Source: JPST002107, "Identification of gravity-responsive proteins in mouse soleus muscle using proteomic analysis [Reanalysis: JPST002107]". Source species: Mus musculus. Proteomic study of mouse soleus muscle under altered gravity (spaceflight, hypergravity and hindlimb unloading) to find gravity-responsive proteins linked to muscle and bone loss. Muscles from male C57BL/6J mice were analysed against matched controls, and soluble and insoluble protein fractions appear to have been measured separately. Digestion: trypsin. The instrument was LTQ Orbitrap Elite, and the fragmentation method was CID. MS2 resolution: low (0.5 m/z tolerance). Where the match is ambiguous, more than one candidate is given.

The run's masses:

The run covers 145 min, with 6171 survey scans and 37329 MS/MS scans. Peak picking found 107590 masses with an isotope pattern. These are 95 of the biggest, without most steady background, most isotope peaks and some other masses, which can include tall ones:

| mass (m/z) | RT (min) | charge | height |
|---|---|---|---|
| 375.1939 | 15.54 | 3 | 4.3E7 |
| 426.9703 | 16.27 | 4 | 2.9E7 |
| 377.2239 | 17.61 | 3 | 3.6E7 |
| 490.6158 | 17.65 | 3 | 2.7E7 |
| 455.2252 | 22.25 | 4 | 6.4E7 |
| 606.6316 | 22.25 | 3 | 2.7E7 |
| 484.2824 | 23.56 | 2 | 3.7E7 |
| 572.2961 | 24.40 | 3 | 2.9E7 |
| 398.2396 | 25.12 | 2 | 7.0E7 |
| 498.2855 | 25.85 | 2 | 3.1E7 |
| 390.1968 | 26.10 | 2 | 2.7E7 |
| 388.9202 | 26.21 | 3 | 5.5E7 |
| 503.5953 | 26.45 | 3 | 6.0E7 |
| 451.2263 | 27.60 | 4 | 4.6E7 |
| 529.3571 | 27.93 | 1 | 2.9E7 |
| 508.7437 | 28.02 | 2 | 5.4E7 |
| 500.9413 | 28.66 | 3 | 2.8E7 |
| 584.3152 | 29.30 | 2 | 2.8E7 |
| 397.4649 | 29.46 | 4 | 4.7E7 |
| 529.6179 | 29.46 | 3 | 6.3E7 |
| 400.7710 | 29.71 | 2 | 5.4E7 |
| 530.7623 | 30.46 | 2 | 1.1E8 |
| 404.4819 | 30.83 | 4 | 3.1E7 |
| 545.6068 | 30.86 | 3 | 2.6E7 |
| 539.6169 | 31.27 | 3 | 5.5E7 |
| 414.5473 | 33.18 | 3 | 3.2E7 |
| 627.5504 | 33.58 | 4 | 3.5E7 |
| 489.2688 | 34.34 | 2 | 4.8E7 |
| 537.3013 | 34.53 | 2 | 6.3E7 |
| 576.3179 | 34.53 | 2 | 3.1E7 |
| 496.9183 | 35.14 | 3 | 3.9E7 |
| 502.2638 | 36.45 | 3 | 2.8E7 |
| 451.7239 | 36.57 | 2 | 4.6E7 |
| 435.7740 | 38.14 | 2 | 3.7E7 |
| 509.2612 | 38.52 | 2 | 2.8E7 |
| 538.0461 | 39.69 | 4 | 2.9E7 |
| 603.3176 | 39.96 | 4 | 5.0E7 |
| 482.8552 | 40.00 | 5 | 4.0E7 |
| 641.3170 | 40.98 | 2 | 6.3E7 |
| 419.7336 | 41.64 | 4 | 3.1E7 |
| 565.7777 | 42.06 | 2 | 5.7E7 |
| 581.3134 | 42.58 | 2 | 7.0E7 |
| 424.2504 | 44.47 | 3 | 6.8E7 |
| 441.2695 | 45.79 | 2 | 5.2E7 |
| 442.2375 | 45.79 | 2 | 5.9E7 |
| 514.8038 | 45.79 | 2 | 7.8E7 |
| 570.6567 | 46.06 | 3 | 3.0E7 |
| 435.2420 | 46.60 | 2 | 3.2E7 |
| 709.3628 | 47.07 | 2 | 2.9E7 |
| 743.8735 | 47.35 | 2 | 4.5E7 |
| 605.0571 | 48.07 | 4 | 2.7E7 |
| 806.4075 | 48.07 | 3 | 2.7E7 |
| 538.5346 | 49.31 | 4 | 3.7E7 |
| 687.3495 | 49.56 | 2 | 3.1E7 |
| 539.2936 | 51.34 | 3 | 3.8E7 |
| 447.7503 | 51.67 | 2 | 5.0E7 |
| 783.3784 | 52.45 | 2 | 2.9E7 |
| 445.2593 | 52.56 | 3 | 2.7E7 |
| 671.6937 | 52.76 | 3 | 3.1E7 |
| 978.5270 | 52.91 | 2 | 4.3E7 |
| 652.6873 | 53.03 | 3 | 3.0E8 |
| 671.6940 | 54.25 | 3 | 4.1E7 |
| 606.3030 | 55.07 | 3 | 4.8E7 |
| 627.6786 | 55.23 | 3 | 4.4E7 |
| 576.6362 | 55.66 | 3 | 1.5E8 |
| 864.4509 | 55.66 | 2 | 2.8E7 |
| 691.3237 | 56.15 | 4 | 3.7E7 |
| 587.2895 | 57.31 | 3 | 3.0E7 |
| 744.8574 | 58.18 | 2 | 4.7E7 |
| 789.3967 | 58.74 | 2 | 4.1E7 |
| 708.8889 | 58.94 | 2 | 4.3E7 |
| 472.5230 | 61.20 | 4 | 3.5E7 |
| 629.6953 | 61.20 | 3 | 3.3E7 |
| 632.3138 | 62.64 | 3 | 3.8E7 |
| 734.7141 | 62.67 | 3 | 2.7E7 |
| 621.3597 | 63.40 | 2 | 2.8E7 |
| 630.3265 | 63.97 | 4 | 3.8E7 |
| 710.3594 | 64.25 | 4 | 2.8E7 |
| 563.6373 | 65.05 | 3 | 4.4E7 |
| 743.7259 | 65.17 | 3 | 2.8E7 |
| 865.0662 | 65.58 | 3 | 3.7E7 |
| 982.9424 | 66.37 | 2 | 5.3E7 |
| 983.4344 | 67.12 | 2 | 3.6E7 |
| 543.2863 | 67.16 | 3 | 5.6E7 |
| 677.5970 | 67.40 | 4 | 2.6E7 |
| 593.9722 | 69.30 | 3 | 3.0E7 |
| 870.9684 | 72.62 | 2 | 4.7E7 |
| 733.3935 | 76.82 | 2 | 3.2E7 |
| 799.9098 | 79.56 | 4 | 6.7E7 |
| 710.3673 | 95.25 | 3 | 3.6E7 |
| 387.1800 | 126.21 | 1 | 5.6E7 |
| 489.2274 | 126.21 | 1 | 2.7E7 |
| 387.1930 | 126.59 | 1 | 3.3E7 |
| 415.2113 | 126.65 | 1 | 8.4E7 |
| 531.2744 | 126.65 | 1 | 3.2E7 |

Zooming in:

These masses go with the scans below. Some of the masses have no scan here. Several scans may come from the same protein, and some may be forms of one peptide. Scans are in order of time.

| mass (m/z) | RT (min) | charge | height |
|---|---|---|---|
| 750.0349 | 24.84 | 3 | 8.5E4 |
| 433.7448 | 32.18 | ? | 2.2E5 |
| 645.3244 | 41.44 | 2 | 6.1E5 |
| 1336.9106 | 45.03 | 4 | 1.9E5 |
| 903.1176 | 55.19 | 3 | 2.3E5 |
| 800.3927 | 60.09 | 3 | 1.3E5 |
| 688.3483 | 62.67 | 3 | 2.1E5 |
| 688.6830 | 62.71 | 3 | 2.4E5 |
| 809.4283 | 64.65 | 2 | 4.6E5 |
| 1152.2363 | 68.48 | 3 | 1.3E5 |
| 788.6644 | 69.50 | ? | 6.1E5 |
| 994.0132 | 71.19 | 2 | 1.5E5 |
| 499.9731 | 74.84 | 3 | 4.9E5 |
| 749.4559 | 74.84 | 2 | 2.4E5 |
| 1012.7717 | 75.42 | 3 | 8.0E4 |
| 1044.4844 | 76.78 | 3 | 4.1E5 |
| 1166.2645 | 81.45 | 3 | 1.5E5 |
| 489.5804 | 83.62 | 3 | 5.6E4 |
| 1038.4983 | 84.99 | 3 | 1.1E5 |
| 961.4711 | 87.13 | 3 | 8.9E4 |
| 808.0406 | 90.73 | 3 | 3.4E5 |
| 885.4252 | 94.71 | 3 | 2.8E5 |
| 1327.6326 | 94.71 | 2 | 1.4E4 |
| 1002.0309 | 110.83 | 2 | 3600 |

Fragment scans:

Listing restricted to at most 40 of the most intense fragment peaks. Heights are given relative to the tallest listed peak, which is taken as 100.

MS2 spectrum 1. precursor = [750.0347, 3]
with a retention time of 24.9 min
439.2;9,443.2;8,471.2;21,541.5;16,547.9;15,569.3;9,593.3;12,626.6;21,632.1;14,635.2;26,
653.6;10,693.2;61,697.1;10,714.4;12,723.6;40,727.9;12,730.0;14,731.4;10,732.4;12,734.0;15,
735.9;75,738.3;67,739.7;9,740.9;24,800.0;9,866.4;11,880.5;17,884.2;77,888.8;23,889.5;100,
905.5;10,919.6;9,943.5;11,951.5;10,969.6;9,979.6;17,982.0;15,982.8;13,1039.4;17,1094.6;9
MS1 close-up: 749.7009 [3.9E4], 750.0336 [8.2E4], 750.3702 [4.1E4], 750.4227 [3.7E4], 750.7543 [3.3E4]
Identified fragments:
880.5: y7+
979.6: y8+
569.3: y10++
653.6: y12++
943.5: b9+
635.2: b13++ or y5-NH3+
Interpretation: GVRDEEEGAAPTGVVETTM(ox)KR [90%]
Source protein: RIKEN cDNA 9930111J21 gene 1 (9930111J21Rik1, Q5SVP0)

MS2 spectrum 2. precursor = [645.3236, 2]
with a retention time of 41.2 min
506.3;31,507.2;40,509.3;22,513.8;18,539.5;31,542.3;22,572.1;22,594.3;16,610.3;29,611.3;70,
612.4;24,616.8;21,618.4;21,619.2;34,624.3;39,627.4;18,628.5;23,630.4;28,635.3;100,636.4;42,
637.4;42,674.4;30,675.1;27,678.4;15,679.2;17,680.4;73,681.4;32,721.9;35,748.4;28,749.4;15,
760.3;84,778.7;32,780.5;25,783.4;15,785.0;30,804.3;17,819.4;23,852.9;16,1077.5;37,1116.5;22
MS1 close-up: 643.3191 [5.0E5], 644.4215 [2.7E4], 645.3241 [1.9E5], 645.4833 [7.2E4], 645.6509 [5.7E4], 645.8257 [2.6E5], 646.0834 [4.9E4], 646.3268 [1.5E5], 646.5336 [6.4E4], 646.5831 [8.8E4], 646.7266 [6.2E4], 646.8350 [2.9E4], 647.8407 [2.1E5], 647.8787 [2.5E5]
Identified fragments:
507.2: y4+
635.3: y5+
748.4: y6+
819.4: y7+
1077.5: y9+
539.5: y9++
542.3: b5+
783.4: b7+
749.4: y6+ isotope
Interpretation: LVEEAIQC(cam)AEK [99%]
Source protein: Enoyl-CoA hydratase, mitochondrial (Echs1, Q8BH95)

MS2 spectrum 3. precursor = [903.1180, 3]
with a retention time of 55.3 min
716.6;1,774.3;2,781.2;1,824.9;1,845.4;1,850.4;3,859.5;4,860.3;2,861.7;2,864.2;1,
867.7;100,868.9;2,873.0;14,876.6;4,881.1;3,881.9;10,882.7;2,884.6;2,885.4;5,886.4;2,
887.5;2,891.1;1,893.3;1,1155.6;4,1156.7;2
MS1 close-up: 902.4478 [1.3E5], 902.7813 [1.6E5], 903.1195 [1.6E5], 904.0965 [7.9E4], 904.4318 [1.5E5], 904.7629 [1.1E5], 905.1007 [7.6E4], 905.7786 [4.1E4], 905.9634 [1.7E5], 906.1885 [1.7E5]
Identified fragments: nothing assigned
Interpretation: not identified

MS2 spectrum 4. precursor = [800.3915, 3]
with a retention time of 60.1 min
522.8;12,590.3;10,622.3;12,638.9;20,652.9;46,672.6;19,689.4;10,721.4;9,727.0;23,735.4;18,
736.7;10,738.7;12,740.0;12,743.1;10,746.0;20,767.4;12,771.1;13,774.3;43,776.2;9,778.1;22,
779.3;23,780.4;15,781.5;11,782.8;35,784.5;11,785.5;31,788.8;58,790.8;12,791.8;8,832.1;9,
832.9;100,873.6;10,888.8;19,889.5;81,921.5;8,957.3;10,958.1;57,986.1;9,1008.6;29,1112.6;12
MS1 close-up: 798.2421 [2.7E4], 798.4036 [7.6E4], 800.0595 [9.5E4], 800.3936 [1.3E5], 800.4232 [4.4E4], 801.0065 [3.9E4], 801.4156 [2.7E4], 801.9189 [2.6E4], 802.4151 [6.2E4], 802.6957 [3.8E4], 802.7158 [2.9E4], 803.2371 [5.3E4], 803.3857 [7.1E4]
Identified fragments: nothing assigned
Interpretation: no peptide assigned

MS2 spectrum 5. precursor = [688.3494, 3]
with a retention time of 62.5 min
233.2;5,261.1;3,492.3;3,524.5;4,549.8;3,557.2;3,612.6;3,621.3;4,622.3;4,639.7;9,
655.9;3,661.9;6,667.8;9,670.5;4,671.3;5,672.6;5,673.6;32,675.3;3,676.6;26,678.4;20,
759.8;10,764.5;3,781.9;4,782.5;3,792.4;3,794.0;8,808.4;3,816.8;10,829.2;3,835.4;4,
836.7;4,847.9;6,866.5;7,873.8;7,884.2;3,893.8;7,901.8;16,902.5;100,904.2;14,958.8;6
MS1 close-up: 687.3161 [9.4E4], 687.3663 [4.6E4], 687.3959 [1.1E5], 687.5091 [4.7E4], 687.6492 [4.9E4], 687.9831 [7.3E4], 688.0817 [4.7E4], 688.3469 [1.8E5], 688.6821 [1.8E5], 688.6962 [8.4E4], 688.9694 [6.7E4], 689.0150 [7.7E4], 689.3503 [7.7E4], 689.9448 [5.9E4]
Identified fragments:
673.6: y5+
492.3: y9++
621.3: y11++
759.8: y13++
816.8: y14++
901.8: y16++
639.7: y17+++
261.1: b2+
667.8: b12++
233.2: a2+
Interpretation: FLGNNYLEEGPVGNDIRR [99%]
Source protein: AMP deaminase 1 (Ampd1, Q3V1D3)

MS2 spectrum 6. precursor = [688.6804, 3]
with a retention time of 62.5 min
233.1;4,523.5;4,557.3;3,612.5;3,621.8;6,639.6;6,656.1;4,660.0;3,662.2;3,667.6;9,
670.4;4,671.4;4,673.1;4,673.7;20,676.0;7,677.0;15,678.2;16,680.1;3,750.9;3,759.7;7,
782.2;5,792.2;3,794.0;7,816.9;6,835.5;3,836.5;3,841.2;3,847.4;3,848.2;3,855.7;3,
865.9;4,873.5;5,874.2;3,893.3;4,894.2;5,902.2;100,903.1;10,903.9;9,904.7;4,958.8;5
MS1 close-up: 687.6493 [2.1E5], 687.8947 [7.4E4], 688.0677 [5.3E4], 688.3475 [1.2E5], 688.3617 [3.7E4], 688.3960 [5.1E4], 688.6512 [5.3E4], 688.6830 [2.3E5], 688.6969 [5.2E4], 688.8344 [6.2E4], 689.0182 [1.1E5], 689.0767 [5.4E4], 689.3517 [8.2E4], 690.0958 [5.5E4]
Compared with scan 5, the neutral mass is about 0.99 Da heavier. Shared peaks include scan 5's b12++, y14++ and y16++.
Identified fragments:
557.3: y10++
621.8: y11++
678.2: y12++
816.9: y14++
902.2: y16++
667.6: b12++
233.1: a2+
Interpretation: FLGNNYLEEGPVGN(deam)DIRR [75%]; or anything else [25%]
Source protein: AMP deaminase 1 (Ampd1, Q3V1D3), if the peptide is right

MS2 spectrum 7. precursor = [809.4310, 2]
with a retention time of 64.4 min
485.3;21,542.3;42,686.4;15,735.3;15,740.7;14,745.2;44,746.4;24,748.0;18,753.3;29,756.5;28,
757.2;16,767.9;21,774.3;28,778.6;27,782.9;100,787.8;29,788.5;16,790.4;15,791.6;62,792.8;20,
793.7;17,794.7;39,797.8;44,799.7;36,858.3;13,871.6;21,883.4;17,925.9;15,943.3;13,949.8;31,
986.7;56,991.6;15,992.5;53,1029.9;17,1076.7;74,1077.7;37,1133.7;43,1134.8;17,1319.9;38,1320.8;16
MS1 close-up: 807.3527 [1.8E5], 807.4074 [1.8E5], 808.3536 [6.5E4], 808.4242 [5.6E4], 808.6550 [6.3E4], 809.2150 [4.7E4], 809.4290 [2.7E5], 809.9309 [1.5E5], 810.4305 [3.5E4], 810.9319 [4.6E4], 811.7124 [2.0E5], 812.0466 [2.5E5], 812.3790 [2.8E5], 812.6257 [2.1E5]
Identified fragments:
735.3: y7+
1076.7: y10+
1319.9: y13+
753.3: y14++
542.3: b5+
883.4: b8+
1077.7: y10+ isotope
1320.8: y13+ isotope
Interpretation: LK(cam)GADPEDVITGAFK [25%]; or (cam)-LKGADPEDVITGAFK [10%]; or anything else [65%]
The site of the modification is ambiguous.
Source protein: Myosin regulatory light chain 11 (Myl11, P97457), if the peptide is right

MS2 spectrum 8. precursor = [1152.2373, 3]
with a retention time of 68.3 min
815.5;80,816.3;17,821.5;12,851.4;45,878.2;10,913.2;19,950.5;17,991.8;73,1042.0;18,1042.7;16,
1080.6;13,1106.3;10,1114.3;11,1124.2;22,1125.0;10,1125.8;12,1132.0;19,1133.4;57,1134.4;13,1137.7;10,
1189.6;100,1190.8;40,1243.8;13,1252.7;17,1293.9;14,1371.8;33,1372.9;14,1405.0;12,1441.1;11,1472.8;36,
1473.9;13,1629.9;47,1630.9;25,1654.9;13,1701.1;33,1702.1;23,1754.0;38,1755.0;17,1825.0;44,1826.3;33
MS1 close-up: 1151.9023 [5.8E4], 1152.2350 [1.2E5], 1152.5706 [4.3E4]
Identified fragments:
950.5: y9+
1189.6: y12+
1629.9: y16+
815.5: y16++
1701.1: y17+
851.4: y17++
991.8: y20++
1042.0: y21++
1106.3: y22++
1371.8: b11+
1472.8: b12+
1754.0: b15+
1825.0: b16+
913.2: b16++
1133.4: b20++
1252.7: b23++
1124.2: b20-H2O++
1243.8: b10+ or b23-H2O++
1190.8: y12+ isotope
1372.9: b11+ isotope
1473.9: b12+ isotope
1630.9: y16+ isotope
1702.1: y17+ isotope
1755.0: b15+ isotope
Interpretation: FFNEVFRDSTQTPAIAPQSQPAATDSSVSVQK picked at isotope +1 [85%]; or anything else [15%]
Source protein: Carnitine O-palmitoyltransferase 2, mitochondrial (Cpt2, P52825)

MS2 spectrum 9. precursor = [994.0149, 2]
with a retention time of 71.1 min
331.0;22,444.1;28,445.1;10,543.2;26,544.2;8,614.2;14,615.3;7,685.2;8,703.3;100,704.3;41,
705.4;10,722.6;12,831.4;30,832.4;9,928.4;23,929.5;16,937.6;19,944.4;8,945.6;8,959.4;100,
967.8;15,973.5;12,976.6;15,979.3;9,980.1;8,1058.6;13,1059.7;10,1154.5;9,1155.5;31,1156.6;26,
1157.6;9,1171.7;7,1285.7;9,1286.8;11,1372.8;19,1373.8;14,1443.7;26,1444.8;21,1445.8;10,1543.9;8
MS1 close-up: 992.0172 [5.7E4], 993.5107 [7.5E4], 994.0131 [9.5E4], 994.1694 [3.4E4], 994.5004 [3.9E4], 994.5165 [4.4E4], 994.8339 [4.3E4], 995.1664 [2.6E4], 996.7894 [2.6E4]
Identified fragments:
703.3: y6+
831.4: y7+
944.4: y8+
1058.6: y9+
1171.7: y10+
1285.7: y11+
1372.8: y12+
1443.7: y13+
722.6: y13++
544.2: b5+
615.3: b6+
929.5: b9+
1156.6: b11+
704.3: y6+ isotope
832.4: y7+ isotope
1059.7: y9+ isotope
1157.6: b11+ isotope
1373.8: y12+ isotope
1444.8: y13+ isotope
Interpretation: (carb)-AC(cam)GLVASNLNLKPGEC(cam)LK [85%]; or anything else [15%]
Source protein: Galectin-1 (Lgals1, P16045)

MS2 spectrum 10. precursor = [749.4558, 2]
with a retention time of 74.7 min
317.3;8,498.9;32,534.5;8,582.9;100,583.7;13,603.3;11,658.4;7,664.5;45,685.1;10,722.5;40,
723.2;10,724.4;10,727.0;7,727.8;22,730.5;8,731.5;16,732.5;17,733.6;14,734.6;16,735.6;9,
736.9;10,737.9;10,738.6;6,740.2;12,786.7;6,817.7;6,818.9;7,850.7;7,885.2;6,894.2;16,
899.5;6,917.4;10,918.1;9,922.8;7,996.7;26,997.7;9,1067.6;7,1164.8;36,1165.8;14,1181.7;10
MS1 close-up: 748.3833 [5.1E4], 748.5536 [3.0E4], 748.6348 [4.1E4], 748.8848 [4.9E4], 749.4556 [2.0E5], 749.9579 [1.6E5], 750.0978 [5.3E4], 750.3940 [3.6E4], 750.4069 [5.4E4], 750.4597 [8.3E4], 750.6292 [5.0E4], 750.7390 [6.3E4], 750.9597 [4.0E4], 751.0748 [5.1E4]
Identified fragments:
317.3: y3+
658.4: y6+
786.7: y7+
899.5: y8+
996.7: y9+
498.9: y9++
1067.6: y10+
534.5: y10++
1164.8: y11+
582.9: y11++
664.5: y12++
1181.7: b11+
997.7: y9+ isotope
1165.8: y11+ isotope
Interpretation: GLYPAPLKIIDAVK [99%]
Source protein: Trifunctional enzyme subunit alpha, mitochondrial (Hadha, Q8BMS1)

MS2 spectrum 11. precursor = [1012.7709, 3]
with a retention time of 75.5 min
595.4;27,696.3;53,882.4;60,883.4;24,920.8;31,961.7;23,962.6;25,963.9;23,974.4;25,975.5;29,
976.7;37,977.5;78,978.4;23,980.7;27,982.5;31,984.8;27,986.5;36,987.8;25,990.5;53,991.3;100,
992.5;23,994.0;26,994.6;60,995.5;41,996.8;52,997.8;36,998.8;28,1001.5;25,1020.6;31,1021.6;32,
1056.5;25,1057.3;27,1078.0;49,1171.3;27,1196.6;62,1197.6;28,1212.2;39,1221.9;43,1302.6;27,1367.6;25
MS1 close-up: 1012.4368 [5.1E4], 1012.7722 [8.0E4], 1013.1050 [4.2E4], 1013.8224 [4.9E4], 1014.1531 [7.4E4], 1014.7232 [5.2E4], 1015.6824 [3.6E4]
Identified fragments:
595.4: y4+
696.3: y5+
882.4: y6+
1196.6: y9+
920.8: b15++
1078.0: b18++
1171.3: b19++
1221.9: b20++
1367.6: b22++
883.4: y6+ isotope
1197.6: y9+ isotope
Interpretation: LDWDDR(cit)TTNDLEDSYGQEWTYEQR [25%]; or LDWDDRTTN(deam)DLEDSYGQEWTYEQR [25%]; or LDWDDRTTNDLEDSYGQEWTYEQR picked at isotope +1 [20%]; or LDWDDRTTNDLEDSYGQ(deam)EWTYEQR [5%]; or anything else [25%]
Source protein: Sodium/potassium-transporting ATPase subunit alpha-2 (Atp1a2, Q6PIE5), if the peptide is right

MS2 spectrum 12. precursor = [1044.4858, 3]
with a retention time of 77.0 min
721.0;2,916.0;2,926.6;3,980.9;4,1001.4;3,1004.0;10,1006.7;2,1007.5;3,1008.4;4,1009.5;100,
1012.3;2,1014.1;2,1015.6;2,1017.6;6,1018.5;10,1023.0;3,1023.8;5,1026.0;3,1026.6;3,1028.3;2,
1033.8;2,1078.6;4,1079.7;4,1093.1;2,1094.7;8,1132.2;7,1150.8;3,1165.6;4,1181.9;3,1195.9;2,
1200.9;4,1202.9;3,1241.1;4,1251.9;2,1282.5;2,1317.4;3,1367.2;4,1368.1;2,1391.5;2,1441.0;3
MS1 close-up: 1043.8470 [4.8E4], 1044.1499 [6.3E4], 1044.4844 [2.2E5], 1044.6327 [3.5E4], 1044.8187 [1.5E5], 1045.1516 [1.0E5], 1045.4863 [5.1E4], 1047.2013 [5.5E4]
Identified fragments:
1026.6: y17++
1165.6: y19++
1282.5: b11+
1018.5: y17-NH3++
Interpretation: MKENPMAN(deam)YTTIPTEVMDHTIYPFMR [25%]; or MKEN(deam)PMANYTTIPTEVMDHTIYPFMR [5%]; or anything else [70%]
Source protein: Sulfotransferase 1A1 (Sult1a1, P52840), if the peptide is right

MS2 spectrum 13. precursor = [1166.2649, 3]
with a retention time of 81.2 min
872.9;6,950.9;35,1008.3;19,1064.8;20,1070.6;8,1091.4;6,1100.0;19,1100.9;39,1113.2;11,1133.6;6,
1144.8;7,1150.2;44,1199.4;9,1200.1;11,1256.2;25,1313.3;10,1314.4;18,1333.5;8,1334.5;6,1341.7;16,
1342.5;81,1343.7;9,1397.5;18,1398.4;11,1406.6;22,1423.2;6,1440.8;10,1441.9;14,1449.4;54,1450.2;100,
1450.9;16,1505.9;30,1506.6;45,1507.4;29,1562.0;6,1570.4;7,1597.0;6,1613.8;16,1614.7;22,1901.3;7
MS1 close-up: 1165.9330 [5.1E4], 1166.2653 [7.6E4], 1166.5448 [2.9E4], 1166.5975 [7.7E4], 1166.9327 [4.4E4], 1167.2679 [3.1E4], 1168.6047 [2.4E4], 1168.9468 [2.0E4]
Identified fragments:
872.9: y15++
950.9: y17++
1008.3: y18++
1100.9: y20++
1150.2: y21++
1256.2: y23++
1342.5: y25++
1406.6: y26++
1450.2: y27++
1506.6: y28++
1570.4: y29++
1597.0: b16+
1440.8: y27-H2O++
1199.4: y22++ or b24-H2O++
1333.5: b26++ or y25-H2O++
1613.8: y30++ or y14-NH3+
Interpretation: AAQSQLSQGDLVVAIDGVNTDTMTHLEAQN(deam)KIK [40%]; or AAQSQLSQGDLVVAIDGVN(deam)TDTMTHLEAQNKIK [20%]; or AAQSQLSQGDLVVAIDGVNTDTMTHLEAQ(deam)NKIK [15%]; or anything else [25%]
The site of the modification is ambiguous.
Source protein: LIM domain-binding protein 3 (Ldb3, Q9JKS4), if the peptide is right

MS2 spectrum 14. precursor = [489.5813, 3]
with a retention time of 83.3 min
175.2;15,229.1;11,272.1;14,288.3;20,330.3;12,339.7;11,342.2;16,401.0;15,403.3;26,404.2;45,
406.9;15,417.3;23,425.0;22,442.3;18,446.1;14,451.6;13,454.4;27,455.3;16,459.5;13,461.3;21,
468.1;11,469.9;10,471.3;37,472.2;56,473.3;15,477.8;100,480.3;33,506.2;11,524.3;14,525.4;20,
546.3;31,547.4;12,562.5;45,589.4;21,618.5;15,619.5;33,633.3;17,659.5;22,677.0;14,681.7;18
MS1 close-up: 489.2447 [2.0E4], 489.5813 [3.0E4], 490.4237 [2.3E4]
Identified fragments:
546.3: y4+
659.5: y5+
330.3: y5++
677.0: y10++
461.3: b7++
229.1: b2-NH3+
Interpretation: NMRKMM(ox)LD(cam)LNK [40%]; or NMRKM(ox)MLD(cam)LNK [10%]; or anything else [50%]
The site of the modification is ambiguous.
Source protein: Trifunctional enzyme subunit beta, mitochondrial (Hadhb, Q99JY0), if the peptide is right

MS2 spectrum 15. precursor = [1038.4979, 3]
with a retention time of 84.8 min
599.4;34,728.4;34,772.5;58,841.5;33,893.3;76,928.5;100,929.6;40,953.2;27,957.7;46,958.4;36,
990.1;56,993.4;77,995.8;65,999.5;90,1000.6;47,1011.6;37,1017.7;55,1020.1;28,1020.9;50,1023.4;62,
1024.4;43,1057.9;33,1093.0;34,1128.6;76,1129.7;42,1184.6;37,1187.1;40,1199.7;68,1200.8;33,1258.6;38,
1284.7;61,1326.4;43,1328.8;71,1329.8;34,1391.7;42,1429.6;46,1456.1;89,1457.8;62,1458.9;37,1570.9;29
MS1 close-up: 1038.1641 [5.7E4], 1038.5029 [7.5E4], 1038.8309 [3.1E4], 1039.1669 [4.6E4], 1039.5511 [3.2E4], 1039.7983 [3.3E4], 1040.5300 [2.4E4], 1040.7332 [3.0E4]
Identified fragments:
599.4: y5+
728.4: y6+
841.5: y7+
999.5: y9+
1128.6: y10+
1199.7: y11+
1328.8: y12+
1457.8: y13+
1570.9: y14+
1429.6: y25++
953.2: y25+++
772.5: b13++
958.4: b16++
993.4: b17++
1258.6: b22++
1456.1: b25++
928.5: y8+ or b7+
1000.6: y9+ isotope
1129.7: y10+ isotope
1200.8: y11+ isotope
1329.8: y12+ isotope
1458.9: y13+ isotope
Interpretation: KQIDQEK(cm)SELQASLEEAEASLEHEEGK [35%]; or K(cm)QIDQEKSELQASLEEAEASLEHEEGK [30%]; or anything else [35%]
The site of the modification is ambiguous.
Source protein: Myosin-4 (Myh4, Q5SX39), if the peptide is right

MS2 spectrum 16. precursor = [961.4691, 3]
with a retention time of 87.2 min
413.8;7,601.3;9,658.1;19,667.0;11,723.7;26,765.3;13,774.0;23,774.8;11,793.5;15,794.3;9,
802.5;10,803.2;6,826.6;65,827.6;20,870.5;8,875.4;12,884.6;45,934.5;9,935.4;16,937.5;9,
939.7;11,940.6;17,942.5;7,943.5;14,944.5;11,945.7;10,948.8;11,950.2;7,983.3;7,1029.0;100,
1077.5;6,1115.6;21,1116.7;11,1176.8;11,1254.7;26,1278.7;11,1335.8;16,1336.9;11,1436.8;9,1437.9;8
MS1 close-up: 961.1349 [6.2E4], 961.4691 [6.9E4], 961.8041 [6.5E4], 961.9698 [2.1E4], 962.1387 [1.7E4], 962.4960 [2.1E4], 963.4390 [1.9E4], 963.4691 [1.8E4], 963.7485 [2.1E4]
Identified fragments: nothing assigned
Interpretation: no confident match

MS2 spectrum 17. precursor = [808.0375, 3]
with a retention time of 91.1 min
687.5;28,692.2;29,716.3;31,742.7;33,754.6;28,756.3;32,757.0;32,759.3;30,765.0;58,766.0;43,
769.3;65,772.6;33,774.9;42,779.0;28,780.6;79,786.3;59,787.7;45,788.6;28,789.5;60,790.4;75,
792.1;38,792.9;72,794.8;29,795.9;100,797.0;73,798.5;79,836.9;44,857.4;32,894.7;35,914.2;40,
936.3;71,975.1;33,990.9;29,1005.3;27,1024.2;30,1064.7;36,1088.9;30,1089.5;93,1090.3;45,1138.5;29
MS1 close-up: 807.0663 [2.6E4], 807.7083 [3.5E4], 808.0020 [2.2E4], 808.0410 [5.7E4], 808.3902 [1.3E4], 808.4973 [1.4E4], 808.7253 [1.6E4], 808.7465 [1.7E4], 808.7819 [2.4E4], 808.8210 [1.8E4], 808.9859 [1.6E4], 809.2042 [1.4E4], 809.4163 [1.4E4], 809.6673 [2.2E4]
Identified fragments:
765.0: b15++
936.3: b18++
1138.5: b12+ or b21++
Interpretation: AGAEGSSNVFSMFDQTQ(deam)IQEFK [20%]; or AGAEGSSNVFSMFDQTQIQEFK picked at isotope +1 [20%]; or AGAEGSSNVFSMFDQTQIQ(deam)EFK [10%]; or AGAEGSSNVFSMFDQ(deam)TQIQEFK [5%]; or anything else [45%]
Source protein: Myosin regulatory light chain 11 (Myl11, P97457), if the peptide is right

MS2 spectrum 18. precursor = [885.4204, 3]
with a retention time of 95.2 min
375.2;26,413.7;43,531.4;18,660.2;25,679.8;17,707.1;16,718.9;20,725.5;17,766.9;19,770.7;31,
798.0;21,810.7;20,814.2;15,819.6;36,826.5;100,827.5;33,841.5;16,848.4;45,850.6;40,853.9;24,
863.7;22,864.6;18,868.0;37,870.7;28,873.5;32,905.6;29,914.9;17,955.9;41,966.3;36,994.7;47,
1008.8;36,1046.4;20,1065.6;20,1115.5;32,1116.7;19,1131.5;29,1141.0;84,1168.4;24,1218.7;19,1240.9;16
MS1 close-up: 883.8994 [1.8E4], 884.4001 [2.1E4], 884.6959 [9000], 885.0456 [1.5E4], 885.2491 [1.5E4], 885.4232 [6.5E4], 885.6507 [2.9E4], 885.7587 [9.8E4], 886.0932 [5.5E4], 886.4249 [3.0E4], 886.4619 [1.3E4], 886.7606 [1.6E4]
Identified fragments:
375.2: y3+
531.4: y5+
826.5: y8+
413.7: y8++
1115.5: y10+
718.9: y13++
1218.7: b11+
770.7: b14++
850.6: b15++
914.9: b16++
1141.0: b21++
1240.9: b23++
679.8: b13-H2O++
841.5: b15-H2O++
1131.5: b21-H2O++
827.5: y8+ isotope
1116.7: y10+ isotope
Interpretation: HGGEDYVFSLLTGYC(cam)EPPTGVSLR [90%]
Source protein: Cytochrome c1, heme protein, mitochondrial (Cyc1, Q9D0M3)

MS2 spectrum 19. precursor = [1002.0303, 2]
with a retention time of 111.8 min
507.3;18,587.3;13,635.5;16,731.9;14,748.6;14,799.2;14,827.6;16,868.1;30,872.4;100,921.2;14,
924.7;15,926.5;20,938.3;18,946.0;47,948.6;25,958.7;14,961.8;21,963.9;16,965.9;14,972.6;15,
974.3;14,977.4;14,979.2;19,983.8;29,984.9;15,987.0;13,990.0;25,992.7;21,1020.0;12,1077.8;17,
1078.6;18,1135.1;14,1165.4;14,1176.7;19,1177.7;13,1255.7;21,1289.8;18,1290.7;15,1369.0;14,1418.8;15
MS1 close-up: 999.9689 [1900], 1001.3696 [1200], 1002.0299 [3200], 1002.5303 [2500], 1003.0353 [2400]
Against scan 2, the neutral mass is about 713.41 Da heavier. Recurring here: that scan's y4+, y5+, y6+ and y9+. Moved by the same mass: that scan's b5+ to 1255.7 (b11+ here).
Identified fragments:
507.3: y4+
635.5: y5+
748.6: y6+
948.6: y8+
1077.8: y9+
1176.7: y10+
1289.8: y11+
872.4: y15++
827.6: b7+
926.5: b8+
1255.7: b11+
1369.0: b12+
1177.7: y10+ isotope
1290.7: y11+ isotope
Interpretation: IFPVEKLVEEAIQC(cam)AEK [99%]
Source protein: Enoyl-CoA hydratase, mitochondrial (Echs1, Q8BH95)

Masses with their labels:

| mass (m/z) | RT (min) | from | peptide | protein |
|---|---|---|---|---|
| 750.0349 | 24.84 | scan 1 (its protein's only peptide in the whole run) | GVRDEEEGAAPTGVVETTM(ox)KR | RIKEN cDNA 9930111J21 gene 1 (Q5SVP0) (rests on one peptide) |
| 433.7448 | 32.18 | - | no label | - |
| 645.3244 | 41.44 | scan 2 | LVEEAIQC(cam)AEK | Echs1 |
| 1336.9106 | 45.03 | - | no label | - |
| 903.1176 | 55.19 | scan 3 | no label | - |
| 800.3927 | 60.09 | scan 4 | no label | - |
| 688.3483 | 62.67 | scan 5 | FLGNNYLEEGPVGNDIRR | Ampd1 |
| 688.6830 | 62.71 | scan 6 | FLGNNYLEEGPVGN(deam)DIRR (uncertain) | Ampd1, if the peptide is right |
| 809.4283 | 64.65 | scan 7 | LK(cam)GADPEDVITGAFK (only a guess) | Myl11, if the peptide is right |
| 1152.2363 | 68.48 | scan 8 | FFNEVFRDSTQTPAIAPQSQPAATDSSVSVQK picked at isotope +1 | Cpt2 |
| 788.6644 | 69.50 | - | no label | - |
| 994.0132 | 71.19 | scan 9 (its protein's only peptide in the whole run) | (carb)-AC(cam)GLVASNLNLKPGEC(cam)LK | Lgals1 (rests on one peptide) |
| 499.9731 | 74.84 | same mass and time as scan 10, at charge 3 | GLYPAPLKIIDAVK | Hadha |
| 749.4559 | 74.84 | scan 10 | GLYPAPLKIIDAVK | Hadha |
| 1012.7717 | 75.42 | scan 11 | LDWDDR(cit)TTNDLEDSYGQEWTYEQR (only a guess) | Atp1a2, if the peptide is right |
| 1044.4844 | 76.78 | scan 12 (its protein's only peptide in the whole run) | MKENPMAN(deam)YTTIPTEVMDHTIYPFMR (only a guess) | Sult1a1, if the peptide is right (rests on one peptide) |
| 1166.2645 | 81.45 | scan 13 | AAQSQLSQGDLVVAIDGVNTDTMTHLEAQN(deam)KIK (only a guess) | Ldb3, if the peptide is right |
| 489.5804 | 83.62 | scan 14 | NMRKMM(ox)LD(cam)LNK (only a guess) | Hadhb, if the peptide is right |
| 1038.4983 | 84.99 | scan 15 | KQIDQEK(cm)SELQASLEEAEASLEHEEGK (only a guess) | Myh4, if the peptide is right |
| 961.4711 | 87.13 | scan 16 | no label | - |
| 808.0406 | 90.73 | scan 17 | AGAEGSSNVFSMFDQTQ(deam)IQEFK (only a guess) | Myl11, if the peptide is right |
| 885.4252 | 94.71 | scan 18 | HGGEDYVFSLLTGYC(cam)EPPTGVSLR | Cyc1 |
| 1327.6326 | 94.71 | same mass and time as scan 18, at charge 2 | HGGEDYVFSLLTGYC(cam)EPPTGVSLR | Cyc1 |
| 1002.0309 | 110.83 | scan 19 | IFPVEKLVEEAIQC(cam)AEK | Echs1 |

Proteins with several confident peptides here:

- Scans 2 and 19: 2 peptides of Enoyl-CoA hydratase, mitochondrial (Echs1, Q8BH95). These scans cover residues 212-228 of its 290 residues.